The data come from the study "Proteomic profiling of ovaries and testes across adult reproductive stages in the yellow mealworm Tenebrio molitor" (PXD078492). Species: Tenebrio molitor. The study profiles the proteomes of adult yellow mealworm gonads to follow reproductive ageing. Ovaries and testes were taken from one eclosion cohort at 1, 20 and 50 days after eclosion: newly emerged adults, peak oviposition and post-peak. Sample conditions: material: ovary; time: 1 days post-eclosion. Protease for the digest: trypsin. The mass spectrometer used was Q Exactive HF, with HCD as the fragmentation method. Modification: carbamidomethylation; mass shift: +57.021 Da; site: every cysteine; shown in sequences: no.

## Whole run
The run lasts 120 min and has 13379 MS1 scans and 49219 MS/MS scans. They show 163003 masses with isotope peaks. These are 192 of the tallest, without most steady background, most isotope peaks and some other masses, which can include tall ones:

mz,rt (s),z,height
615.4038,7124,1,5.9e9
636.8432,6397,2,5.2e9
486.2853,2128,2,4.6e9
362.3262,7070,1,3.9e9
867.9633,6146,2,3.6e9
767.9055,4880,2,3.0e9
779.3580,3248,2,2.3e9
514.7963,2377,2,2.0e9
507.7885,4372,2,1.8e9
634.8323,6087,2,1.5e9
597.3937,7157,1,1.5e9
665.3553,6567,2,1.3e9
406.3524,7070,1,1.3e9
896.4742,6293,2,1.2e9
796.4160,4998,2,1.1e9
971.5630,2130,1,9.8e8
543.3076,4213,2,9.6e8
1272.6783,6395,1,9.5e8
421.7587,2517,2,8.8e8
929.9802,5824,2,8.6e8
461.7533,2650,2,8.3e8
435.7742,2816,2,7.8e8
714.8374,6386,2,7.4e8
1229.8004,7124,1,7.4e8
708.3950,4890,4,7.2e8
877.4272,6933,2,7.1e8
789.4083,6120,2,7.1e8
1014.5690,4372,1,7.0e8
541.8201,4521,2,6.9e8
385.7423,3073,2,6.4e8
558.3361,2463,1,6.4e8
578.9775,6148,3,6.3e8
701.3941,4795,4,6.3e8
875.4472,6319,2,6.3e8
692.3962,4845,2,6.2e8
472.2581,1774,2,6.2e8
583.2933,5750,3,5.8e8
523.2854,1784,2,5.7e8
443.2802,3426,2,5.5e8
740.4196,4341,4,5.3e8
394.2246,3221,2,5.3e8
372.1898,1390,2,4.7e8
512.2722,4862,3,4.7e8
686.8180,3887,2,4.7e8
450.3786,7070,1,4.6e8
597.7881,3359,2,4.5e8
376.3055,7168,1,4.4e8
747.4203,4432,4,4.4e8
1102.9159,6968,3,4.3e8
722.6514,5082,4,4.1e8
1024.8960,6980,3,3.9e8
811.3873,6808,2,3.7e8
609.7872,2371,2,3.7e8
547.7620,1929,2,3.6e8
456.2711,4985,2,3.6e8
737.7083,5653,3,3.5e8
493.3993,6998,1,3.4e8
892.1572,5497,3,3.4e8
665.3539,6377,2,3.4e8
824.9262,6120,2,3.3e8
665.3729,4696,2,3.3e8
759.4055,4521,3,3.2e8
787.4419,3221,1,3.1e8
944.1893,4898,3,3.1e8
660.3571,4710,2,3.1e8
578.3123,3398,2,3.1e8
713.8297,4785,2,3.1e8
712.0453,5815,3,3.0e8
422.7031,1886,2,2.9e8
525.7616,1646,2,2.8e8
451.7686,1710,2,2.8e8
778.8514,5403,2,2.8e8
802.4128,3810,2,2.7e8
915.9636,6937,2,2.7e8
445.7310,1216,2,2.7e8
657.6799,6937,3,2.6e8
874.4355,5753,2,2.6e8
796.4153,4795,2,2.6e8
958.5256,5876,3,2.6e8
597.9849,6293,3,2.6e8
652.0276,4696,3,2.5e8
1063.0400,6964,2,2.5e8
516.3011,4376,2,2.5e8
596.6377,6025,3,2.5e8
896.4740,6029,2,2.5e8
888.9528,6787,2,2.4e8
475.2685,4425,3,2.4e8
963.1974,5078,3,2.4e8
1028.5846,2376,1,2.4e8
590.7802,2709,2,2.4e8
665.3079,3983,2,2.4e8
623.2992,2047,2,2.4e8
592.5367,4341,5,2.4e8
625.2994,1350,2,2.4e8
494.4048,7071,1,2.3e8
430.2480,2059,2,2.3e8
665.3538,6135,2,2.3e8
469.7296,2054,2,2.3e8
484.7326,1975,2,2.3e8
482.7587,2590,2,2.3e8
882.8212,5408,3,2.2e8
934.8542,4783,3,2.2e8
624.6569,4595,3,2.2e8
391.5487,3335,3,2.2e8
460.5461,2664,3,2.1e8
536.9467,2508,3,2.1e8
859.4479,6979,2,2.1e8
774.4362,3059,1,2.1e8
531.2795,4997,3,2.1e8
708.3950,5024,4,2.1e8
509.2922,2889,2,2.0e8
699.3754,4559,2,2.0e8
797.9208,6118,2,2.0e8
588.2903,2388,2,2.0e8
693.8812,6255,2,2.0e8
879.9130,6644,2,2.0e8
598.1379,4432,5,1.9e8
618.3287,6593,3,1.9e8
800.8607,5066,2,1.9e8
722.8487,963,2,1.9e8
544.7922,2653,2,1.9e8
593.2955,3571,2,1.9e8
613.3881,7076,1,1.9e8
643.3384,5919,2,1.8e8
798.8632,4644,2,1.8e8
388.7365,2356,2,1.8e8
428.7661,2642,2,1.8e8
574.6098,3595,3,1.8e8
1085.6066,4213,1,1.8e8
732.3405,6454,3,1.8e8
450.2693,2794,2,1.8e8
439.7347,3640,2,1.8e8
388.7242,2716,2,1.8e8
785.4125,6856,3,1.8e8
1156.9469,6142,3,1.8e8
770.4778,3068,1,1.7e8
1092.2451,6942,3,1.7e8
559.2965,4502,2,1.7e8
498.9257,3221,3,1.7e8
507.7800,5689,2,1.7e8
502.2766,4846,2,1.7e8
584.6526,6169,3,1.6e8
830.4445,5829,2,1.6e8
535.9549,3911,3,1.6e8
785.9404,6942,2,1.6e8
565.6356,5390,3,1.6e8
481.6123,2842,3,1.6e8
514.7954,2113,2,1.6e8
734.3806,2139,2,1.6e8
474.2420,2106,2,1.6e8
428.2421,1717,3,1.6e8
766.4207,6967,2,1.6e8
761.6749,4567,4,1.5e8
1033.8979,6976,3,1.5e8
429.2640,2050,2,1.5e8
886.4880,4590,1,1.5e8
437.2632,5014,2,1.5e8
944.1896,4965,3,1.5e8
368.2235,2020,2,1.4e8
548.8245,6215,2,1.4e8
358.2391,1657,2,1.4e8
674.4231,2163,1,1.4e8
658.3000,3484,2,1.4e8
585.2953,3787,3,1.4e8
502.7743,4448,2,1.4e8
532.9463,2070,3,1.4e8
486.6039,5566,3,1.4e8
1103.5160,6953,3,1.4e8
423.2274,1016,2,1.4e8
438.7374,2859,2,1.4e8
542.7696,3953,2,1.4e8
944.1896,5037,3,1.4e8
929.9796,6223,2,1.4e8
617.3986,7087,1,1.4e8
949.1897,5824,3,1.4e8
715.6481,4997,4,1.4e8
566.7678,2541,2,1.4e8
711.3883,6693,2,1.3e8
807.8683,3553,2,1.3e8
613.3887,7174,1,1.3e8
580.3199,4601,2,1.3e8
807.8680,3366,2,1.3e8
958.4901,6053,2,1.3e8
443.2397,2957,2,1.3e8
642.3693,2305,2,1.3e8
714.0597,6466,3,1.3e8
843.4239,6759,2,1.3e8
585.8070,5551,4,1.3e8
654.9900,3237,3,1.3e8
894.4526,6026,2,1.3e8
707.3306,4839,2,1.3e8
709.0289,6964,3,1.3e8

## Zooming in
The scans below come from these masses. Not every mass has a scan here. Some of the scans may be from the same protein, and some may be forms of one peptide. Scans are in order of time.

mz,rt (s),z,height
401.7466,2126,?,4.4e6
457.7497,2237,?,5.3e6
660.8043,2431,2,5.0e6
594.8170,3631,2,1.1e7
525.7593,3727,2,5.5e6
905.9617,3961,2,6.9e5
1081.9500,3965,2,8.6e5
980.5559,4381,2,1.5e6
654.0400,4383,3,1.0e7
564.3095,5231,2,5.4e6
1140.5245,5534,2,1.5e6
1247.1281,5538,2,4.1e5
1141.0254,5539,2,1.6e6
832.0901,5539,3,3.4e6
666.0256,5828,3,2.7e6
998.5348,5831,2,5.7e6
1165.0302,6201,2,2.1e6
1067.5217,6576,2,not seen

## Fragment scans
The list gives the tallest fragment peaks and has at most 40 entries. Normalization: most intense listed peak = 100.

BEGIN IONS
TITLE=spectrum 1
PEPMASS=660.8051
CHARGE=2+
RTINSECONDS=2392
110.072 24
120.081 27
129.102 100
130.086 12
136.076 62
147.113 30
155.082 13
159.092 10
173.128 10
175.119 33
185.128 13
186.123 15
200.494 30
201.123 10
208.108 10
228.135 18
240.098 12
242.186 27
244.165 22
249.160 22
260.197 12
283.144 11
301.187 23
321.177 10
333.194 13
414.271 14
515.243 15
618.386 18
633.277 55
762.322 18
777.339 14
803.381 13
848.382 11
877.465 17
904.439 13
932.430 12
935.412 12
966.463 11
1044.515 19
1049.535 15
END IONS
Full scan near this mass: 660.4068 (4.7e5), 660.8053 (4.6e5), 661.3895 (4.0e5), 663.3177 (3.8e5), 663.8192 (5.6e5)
Top candidate: AYGPGLEPSNCR (confidence 90%)
Source protein: Calponin-homology (CH) domain-containing protein (GEV33_006062, A0A8J6HDC3)
Explained peaks: 136.076 = Y immonium, 175.119 = y1, 515.243 = y9 2+, 633.277 = y5, 762.322 = y6, 932.430 = y8

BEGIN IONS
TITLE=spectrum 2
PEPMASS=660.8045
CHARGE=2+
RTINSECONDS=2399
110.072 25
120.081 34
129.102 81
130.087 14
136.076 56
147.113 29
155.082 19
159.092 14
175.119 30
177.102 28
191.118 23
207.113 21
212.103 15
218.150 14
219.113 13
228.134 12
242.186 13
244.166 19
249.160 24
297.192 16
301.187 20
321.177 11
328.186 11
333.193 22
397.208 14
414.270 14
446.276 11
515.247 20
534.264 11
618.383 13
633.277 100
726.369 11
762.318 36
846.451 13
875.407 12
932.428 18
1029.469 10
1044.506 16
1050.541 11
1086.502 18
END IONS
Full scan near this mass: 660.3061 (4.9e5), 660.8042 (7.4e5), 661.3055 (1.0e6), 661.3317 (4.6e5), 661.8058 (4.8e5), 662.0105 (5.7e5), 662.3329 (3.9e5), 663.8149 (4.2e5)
The same precursor as scan 1 and at about the same time. Shared peaks include scan 1's y1, y5, y6, y8 and y9 2+.
Top candidate: AYGPGLEPSNCR (confidence 99%)
Source protein: Calponin-homology (CH) domain-containing protein (GEV33_006062, A0A8J6HDC3)
Explained peaks: 136.076 = Y immonium, 175.119 = y1, 207.113 = a2, 212.103 = int(GPG), 397.208 = int(PGLE), 515.247 = y9 2+, 633.277 = y5, 762.318 = y6, 875.407 = y7, 932.428 = y8, 1029.469 = y9, 1086.502 = y10

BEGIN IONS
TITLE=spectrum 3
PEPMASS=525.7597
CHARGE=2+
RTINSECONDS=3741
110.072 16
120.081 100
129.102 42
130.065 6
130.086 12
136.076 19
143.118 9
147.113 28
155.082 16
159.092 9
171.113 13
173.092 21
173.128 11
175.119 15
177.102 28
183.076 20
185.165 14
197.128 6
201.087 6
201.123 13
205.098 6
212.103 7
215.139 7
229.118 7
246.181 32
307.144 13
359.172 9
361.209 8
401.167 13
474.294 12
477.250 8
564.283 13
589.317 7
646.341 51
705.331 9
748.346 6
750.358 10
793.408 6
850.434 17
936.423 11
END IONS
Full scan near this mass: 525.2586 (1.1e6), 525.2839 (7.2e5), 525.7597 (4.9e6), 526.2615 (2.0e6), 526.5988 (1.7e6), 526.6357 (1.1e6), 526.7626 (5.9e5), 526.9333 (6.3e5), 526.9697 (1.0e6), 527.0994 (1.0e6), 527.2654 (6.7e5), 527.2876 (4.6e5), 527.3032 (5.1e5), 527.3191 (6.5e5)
Top candidate: EAGFGDLDVK (confidence 99%)
Source protein: Calponin-homology (CH) domain-containing protein (GEV33_006062, A0A8J6HDC3)
Explained peaks: 120.081 = F immonium, 129.102 = y1-H2O, 130.086 = y1-NH3, 147.113 = y1, 173.092 = a2, 177.102 = int(GF-CO), 183.076 = b2-H2O, 201.087 = b2, 201.123 = int(DL-CO), 205.098 = int(GF), 229.118 = int(DL), 246.181 = y2, 361.209 = y3, 401.167 = int(GDLD), 474.294 = y4, 589.317 = y5, 646.341 = y6, 793.408 = y7, 850.434 = y8

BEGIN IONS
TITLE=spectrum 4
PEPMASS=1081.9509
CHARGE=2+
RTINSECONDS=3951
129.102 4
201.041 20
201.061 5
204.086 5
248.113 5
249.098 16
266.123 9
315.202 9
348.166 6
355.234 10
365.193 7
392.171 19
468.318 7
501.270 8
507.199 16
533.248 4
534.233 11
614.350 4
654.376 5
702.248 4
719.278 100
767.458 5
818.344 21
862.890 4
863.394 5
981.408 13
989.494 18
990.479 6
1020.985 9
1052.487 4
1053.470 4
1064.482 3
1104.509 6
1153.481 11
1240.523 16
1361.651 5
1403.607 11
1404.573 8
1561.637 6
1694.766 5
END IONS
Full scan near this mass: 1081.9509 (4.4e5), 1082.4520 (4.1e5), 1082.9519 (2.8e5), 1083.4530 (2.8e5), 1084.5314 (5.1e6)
Top candidate: ISDNGDGTYSATYVPDDCGR (confidence 90%)
Source protein: Calponin-homology (CH) domain-containing protein (GEV33_006062, A0A8J6HDC3)
Explained peaks: 392.171 = y3, 507.199 = y4, 702.248 = y6-NH3, 719.278 = y6, 818.344 = y7, 981.408 = y8, 1240.523 = y11

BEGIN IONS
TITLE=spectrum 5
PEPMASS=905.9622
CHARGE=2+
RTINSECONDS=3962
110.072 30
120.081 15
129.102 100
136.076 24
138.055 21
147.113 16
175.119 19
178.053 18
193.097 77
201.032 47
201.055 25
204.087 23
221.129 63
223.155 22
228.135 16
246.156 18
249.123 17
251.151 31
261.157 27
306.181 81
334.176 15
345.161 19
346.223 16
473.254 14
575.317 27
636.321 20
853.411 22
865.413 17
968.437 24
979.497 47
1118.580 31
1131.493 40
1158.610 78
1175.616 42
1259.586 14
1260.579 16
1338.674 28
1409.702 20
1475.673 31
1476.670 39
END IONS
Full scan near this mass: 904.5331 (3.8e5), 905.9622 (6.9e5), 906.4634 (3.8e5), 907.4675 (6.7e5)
Top candidate: KCIAYGPGLEQGYLNK (confidence 90%)
Source protein: Calponin-homology (CH) domain-containing protein (GEV33_006062, A0A8J6HDC3)
Explained peaks: 129.102 = y1-H2O, 136.076 = Y immonium, 147.113 = y1, 261.157 = y2, 473.254 = b4, 636.321 = b5, 1118.580 = y10, 1175.616 = y11, 1338.674 = y12, 1409.702 = y13

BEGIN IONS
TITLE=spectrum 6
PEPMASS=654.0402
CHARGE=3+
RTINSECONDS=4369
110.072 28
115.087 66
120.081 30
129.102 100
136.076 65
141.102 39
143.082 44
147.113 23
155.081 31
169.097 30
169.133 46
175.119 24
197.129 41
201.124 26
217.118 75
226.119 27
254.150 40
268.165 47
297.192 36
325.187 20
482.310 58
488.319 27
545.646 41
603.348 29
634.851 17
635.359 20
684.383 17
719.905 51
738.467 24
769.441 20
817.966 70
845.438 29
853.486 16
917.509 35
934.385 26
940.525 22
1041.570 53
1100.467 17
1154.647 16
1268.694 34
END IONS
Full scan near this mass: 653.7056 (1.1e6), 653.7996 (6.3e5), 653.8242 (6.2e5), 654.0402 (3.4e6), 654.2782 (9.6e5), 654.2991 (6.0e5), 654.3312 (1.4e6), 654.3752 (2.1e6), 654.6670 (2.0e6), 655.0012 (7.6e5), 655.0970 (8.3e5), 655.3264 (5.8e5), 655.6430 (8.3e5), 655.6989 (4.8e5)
Top candidate: VGPAPVAVNITSDQKPLPR as its M+1 isotope (confidence 98%)
Source protein: Calponin-homology (CH) domain-containing protein (GEV33_006062, A0A8J6HDC3)
Explained peaks: 129.102 = a2, 141.102 = int(PA-CO), 155.081 = int(GP), 169.097 = int(PA), 169.133 = int(PV-CO), 175.119 = y1, 197.129 = int(PV), 226.119 = int(GPA), 254.150 = b3, 268.165 = int(APV), 297.192 = y5-NH3 2+, 325.187 = b4, 482.310 = y4, 634.851 = y11 2+, 684.383 = y12 2+, 719.905 = y13 2+, 738.467 = y6, 769.441 = y14 2+, 817.966 = y15 2+, 853.486 = y7, 940.525 = y8, 1041.570 = y9, 1154.647 = y10, 1268.694 = y11

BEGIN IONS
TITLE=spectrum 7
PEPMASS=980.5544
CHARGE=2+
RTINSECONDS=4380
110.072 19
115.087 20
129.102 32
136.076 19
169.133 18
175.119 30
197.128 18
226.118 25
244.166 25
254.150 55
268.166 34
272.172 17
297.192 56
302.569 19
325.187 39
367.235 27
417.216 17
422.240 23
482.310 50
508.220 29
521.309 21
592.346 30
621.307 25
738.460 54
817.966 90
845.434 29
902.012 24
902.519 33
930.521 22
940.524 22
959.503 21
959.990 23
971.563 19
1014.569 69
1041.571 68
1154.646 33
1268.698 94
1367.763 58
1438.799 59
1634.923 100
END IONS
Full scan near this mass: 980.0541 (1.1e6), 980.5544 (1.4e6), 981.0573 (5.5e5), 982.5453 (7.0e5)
Top candidate: VGPAPVAVNITSDQKPLPR as its M+1 isotope (confidence 99%)
Source protein: Calponin-homology (CH) domain-containing protein (GEV33_006062, A0A8J6HDC3)
Explained peaks: 129.102 = a2, 169.133 = int(PV-CO), 175.119 = y1, 197.128 = int(PV), 226.118 = int(GPA), 254.150 = b3, 268.166 = int(APV), 272.172 = y2, 297.192 = a4, 325.187 = b4, 367.235 = int(PVAV), 422.240 = b5, 482.310 = y4, 521.309 = b6, 592.346 = b7, 738.460 = y6, 817.966 = y15 2+, 902.012 = y17 2+, 902.519 = y17 2+ isotope, 930.521 = y18 2+, 940.524 = y8, 1041.571 = y9, 1154.646 = y10, 1268.698 = y11, 1367.763 = y12, 1438.799 = y13, 1634.923 = y15

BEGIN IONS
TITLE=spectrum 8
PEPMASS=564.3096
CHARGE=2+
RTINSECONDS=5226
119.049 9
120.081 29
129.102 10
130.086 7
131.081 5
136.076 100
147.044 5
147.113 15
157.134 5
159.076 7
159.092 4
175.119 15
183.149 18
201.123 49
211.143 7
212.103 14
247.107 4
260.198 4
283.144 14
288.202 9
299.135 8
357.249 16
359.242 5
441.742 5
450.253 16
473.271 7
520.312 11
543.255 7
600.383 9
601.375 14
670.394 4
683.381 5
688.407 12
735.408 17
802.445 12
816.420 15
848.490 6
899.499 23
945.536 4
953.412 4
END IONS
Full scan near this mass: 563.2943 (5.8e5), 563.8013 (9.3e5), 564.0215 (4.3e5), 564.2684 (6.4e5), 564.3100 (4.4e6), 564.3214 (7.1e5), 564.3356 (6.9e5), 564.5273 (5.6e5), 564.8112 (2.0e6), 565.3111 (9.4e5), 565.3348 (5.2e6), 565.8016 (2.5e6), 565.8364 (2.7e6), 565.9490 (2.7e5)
Top candidate: DIPNSPFPIK (confidence 99%)
Source protein: Calponin-homology (CH) domain-containing protein (GEV33_006062, A0A8J6HDC3)
Explained peaks: 120.081 = F immonium, 129.102 = y1-H2O, 130.086 = y1-NH3, 147.113 = y1, 201.123 = a2, 260.198 = y2, 299.135 = int(PNS), 357.249 = y3, 441.742 = y8-NH3 2+, 450.253 = y8 2+, 543.255 = int(PNSPF), 601.375 = y5, 670.394 = y6-H2O, 688.407 = y6, 802.445 = y7, 899.499 = y8

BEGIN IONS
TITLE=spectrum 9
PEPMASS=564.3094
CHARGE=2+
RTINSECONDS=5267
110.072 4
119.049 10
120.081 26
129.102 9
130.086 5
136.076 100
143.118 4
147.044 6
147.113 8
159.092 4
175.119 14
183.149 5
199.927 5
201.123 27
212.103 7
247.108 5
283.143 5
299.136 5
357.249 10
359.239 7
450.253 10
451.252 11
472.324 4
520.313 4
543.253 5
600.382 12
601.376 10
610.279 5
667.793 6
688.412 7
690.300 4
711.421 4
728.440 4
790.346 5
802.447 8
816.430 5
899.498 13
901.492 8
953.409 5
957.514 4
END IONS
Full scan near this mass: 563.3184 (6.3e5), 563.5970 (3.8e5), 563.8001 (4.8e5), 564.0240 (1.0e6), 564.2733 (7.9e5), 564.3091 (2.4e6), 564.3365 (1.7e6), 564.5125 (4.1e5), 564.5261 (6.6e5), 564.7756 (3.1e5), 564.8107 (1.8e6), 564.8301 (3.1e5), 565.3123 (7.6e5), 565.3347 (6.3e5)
The same precursor as scan 8. Shared peaks include scan 8's y1, y3, y5, y7, y8 and y8 2+.
Top candidate: DIPNSPFPIK (confidence 99%)
Source protein: Calponin-homology (CH) domain-containing protein (GEV33_006062, A0A8J6HDC3)
Explained peaks: 120.081 = F immonium, 129.102 = y1-H2O, 130.086 = y1-NH3, 147.113 = y1, 201.123 = a2, 299.136 = int(PNS), 357.249 = y3, 450.253 = y8 2+, 543.253 = int(PNSPF), 601.376 = y5, 802.447 = y7, 899.498 = y8

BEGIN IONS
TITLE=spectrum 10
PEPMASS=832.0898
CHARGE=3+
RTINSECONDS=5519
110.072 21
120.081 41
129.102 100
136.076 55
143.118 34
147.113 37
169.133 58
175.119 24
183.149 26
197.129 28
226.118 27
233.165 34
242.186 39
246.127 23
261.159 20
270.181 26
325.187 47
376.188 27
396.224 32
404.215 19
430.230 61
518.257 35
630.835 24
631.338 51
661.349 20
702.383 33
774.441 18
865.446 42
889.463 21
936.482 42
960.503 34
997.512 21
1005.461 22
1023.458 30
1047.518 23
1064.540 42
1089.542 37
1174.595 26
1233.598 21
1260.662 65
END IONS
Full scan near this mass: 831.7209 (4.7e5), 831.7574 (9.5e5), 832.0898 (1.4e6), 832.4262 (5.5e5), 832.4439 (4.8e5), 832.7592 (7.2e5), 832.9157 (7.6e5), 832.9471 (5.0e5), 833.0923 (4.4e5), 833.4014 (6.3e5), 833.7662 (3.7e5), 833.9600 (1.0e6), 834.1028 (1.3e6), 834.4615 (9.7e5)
Top candidate: YDGKEVTETPIPVQAYAIGNAEK as its M+1 isotope (confidence 90%)
Source protein: Calponin-homology (CH) domain-containing protein (GEV33_006062, A0A8J6HDC3)
Explained peaks: 129.102 = y1-H2O, 136.076 = Y immonium, 147.113 = y1, 325.187 = int(PVQ), 396.224 = int(PVQA), 518.257 = y5, 630.835 = y12 2+, 631.338 = y6, 702.383 = y7, 865.446 = y8, 936.482 = y9, 1005.461 = b9-H2O, 1023.458 = b9, 1047.518 = y10-NH3, 1064.540 = y10, 1233.598 = b11, 1260.662 = y12

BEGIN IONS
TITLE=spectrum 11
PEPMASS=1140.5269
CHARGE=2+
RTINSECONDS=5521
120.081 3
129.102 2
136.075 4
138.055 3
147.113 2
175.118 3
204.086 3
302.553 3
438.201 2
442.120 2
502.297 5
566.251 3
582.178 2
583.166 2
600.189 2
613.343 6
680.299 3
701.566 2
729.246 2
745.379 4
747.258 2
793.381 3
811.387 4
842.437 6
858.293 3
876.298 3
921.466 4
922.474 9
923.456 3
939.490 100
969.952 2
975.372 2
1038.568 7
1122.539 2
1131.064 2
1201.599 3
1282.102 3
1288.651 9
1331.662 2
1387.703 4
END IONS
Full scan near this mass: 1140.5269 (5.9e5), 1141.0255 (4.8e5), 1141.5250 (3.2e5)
Top candidate: NNDDGTFEVSYVPPNEGANLK (confidence 90%)
Source protein: Calponin-homology (CH) domain-containing protein (GEV33_006062, A0A8J6HDC3)
Explained peaks: 120.081 = F immonium, 129.102 = y1-H2O, 136.075 = Y immonium, 147.113 = y1, 438.201 = int(PPNE), 442.120 = b4-NH3, 502.297 = y5, 600.189 = b6-NH3, 745.379 = y7, 747.258 = b7-NH3, 842.437 = y8, 876.298 = b8-NH3, 921.466 = y9-H2O, 922.474 = y9-NH3, 939.490 = y9, 975.372 = b9-NH3, 1038.568 = y10, 1201.599 = y11, 1288.651 = y12, 1387.703 = y13

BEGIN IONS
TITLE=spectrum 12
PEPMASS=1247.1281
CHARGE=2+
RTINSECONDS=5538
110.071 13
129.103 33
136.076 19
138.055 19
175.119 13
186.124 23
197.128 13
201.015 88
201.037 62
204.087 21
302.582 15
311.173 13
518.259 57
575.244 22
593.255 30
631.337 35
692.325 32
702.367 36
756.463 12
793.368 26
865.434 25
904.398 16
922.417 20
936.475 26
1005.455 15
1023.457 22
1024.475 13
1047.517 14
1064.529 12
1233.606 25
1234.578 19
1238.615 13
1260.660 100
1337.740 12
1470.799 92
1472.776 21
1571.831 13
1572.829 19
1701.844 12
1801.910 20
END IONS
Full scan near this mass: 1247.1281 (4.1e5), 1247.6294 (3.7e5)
Top candidate: YDGKEVTETPIPVQAYAIGNAEK (confidence 99%)
Source protein: Calponin-homology (CH) domain-containing protein (GEV33_006062, A0A8J6HDC3)
Explained peaks: 129.103 = y1-H2O, 136.076 = Y immonium, 186.124 = int(GK), 197.128 = int(PV), 518.259 = y5, 575.244 = b5-H2O, 593.255 = b5, 631.337 = y6, 692.325 = b6, 702.367 = y7, 793.368 = b7, 865.434 = y8, 904.398 = b8-H2O, 922.417 = b8, 936.475 = y9, 1005.455 = b9-H2O, 1023.457 = b9, 1047.517 = y10-NH3, 1064.529 = y10, 1233.606 = b11, 1238.615 = precursor-NH3 2+, 1260.660 = y12, 1470.799 = y14, 1571.831 = y15, 1572.829 = y15 isotope, 1801.910 = y17

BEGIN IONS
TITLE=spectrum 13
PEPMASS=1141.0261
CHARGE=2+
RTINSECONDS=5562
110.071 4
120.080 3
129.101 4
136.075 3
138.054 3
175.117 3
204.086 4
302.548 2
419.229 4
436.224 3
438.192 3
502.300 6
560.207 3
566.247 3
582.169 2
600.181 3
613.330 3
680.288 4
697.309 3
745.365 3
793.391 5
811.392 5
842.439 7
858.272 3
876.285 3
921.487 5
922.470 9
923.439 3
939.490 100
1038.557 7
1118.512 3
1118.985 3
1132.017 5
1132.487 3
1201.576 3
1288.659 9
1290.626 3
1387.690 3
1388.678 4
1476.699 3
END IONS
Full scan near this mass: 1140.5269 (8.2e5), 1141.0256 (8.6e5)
Top candidate: NNDDGTFEVSYVPPNEGANLK as its M+1 isotope (confidence 90%)
Source protein: Calponin-homology (CH) domain-containing protein (GEV33_006062, A0A8J6HDC3)
Explained peaks: 120.080 = F immonium, 129.101 = y1-H2O, 136.075 = Y immonium, 502.300 = y5, 613.330 = y6-H2O, 842.439 = y8, 921.487 = y9-H2O, 922.470 = y9-NH3, 939.490 = y9, 1038.557 = y10, 1132.017 = precursor-NH3 2+, 1288.659 = y12

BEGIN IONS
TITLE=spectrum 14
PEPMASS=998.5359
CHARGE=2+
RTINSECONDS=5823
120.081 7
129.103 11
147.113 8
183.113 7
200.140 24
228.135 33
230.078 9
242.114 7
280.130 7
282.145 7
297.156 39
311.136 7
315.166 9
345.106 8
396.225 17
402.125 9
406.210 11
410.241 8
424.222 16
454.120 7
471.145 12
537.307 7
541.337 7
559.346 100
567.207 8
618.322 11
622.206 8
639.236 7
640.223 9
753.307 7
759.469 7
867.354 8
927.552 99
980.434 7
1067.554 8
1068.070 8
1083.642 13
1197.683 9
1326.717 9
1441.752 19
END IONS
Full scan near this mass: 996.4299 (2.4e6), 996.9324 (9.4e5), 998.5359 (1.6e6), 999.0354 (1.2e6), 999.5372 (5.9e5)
Top candidate: LSGPSIDENGVPASIPTTIK (confidence 90%)
Source protein: Calponin-homology (CH) domain-containing protein (GEV33_006062, A0A8J6HDC3)
Explained peaks: 129.103 = y1-H2O, 147.113 = y1, 183.113 = b2-H2O, 242.114 = int(SGP), 424.222 = b5-H2O, 537.307 = b6-H2O, 541.337 = y5-H2O, 559.346 = y5, 759.469 = y7, 927.552 = y9, 1083.642 = y11, 1197.683 = y12, 1326.717 = y13, 1441.752 = y14

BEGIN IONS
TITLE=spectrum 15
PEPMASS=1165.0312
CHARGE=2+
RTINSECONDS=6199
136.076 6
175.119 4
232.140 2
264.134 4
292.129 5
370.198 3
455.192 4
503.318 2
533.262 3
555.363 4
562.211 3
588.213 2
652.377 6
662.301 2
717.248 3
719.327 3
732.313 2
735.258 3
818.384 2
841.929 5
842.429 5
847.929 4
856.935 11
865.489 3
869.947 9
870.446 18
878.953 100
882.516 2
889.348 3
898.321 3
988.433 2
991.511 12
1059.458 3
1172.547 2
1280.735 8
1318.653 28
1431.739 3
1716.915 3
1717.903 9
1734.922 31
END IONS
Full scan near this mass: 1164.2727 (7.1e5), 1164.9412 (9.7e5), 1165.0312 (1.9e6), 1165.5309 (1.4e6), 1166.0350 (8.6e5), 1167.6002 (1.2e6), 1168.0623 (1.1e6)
Top candidate: DGSCSVEYIPTEPGEYDVAIK (confidence 60%); else none of these (confidence 40%)
Source protein: Calponin-homology (CH) domain-containing protein (GEV33_006062, A0A8J6HDC3), if the peptide is right
Explained peaks: 136.076 = Y immonium, 588.213 = b6-H2O, 717.248 = b7-H2O, 735.258 = b7, 898.321 = b8, 991.511 = y9, 1318.653 = y12, 1431.739 = y13

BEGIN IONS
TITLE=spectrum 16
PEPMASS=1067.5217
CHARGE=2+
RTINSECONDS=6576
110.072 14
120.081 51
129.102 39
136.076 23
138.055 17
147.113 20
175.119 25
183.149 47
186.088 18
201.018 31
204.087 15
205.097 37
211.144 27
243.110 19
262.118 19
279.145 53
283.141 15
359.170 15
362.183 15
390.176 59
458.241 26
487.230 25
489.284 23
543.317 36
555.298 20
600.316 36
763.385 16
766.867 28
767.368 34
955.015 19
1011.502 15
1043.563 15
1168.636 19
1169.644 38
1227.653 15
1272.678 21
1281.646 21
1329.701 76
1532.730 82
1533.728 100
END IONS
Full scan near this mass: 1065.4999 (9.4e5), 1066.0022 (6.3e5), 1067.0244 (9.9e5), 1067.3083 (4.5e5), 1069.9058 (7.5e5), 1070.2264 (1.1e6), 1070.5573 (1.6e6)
Top candidate: FGGQPIPGGFYTFTAEEVSK as its M+2 isotope (confidence 90%)
Source protein: Calponin-homology (CH) domain-containing protein (GEV33_006062, A0A8J6HDC3)
Explained peaks: 120.081 = F immonium, 129.102 = y1-H2O, 136.076 = Y immonium, 147.113 = y1, 205.097 = b2, 243.110 = int(GGQ), 262.118 = b3, 283.141 = int(GQP), 359.170 = int(PGGF), 362.183 = a4, 390.176 = b4, 487.230 = b5, 600.316 = b6, 763.385 = y7, 766.867 = y14 2+, 767.368 = y14 2+ isotope, 1011.502 = y9, 1532.730 = y14, 1533.728 = y14 isotope

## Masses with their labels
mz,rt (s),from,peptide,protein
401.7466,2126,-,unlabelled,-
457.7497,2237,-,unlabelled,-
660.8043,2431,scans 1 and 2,AYGPGLEPSNCR,Calponin-homology (CH) domain-containing protein (A0A8J6HDC3)
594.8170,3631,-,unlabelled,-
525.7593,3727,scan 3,EAGFGDLDVK,Calponin-homology (CH) domain-containing protein (A0A8J6HDC3)
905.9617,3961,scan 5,KCIAYGPGLEQGYLNK,Calponin-homology (CH) domain-containing protein (A0A8J6HDC3)
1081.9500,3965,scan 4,ISDNGDGTYSATYVPDDCGR,Calponin-homology (CH) domain-containing protein (A0A8J6HDC3)
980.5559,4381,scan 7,VGPAPVAVNITSDQKPLPR as its M+1 isotope,Calponin-homology (CH) domain-containing protein (A0A8J6HDC3)
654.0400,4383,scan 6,VGPAPVAVNITSDQKPLPR as its M+1 isotope,Calponin-homology (CH) domain-containing protein (A0A8J6HDC3)
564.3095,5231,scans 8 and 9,DIPNSPFPIK,Calponin-homology (CH) domain-containing protein (A0A8J6HDC3)
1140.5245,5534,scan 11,NNDDGTFEVSYVPPNEGANLK,Calponin-homology (CH) domain-containing protein (A0A8J6HDC3)
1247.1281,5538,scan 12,YDGKEVTETPIPVQAYAIGNAEK,Calponin-homology (CH) domain-containing protein (A0A8J6HDC3)
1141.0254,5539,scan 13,NNDDGTFEVSYVPPNEGANLK as its M+1 isotope,Calponin-homology (CH) domain-containing protein (A0A8J6HDC3)
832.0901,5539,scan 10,YDGKEVTETPIPVQAYAIGNAEK as its M+1 isotope,Calponin-homology (CH) domain-containing protein (A0A8J6HDC3)
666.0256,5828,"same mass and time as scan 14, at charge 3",LSGPSIDENGVPASIPTTIK,Calponin-homology (CH) domain-containing protein (A0A8J6HDC3)
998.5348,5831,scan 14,LSGPSIDENGVPASIPTTIK,Calponin-homology (CH) domain-containing protein (A0A8J6HDC3)
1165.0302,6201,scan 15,DGSCSVEYIPTEPGEYDVAIK (uncertain),"Calponin-homology (CH) domain-containing protein (A0A8J6HDC3), if the peptide is right"
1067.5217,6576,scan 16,FGGQPIPGGFYTFTAEEVSK as its M+2 isotope,Calponin-homology (CH) domain-containing protein (A0A8J6HDC3)

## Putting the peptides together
- Scans 1, 2, 3, 4, 5, 6, 7, 8, 9, 10, 11, 12, 13, 14 and 16: 10 peptides of Calponin-homology (CH) domain-containing protein (GEV33_006062, A0A8J6HDC3). These scans cover residues 1247-1262, 1343-1354, 1368-1386, 1392-1412, 1421-1430, 1442-1461, 1466-1475, 1488-1507, 1514-1536 and 1609-1628 of its 2642 residues. Scan 15 may belong here too.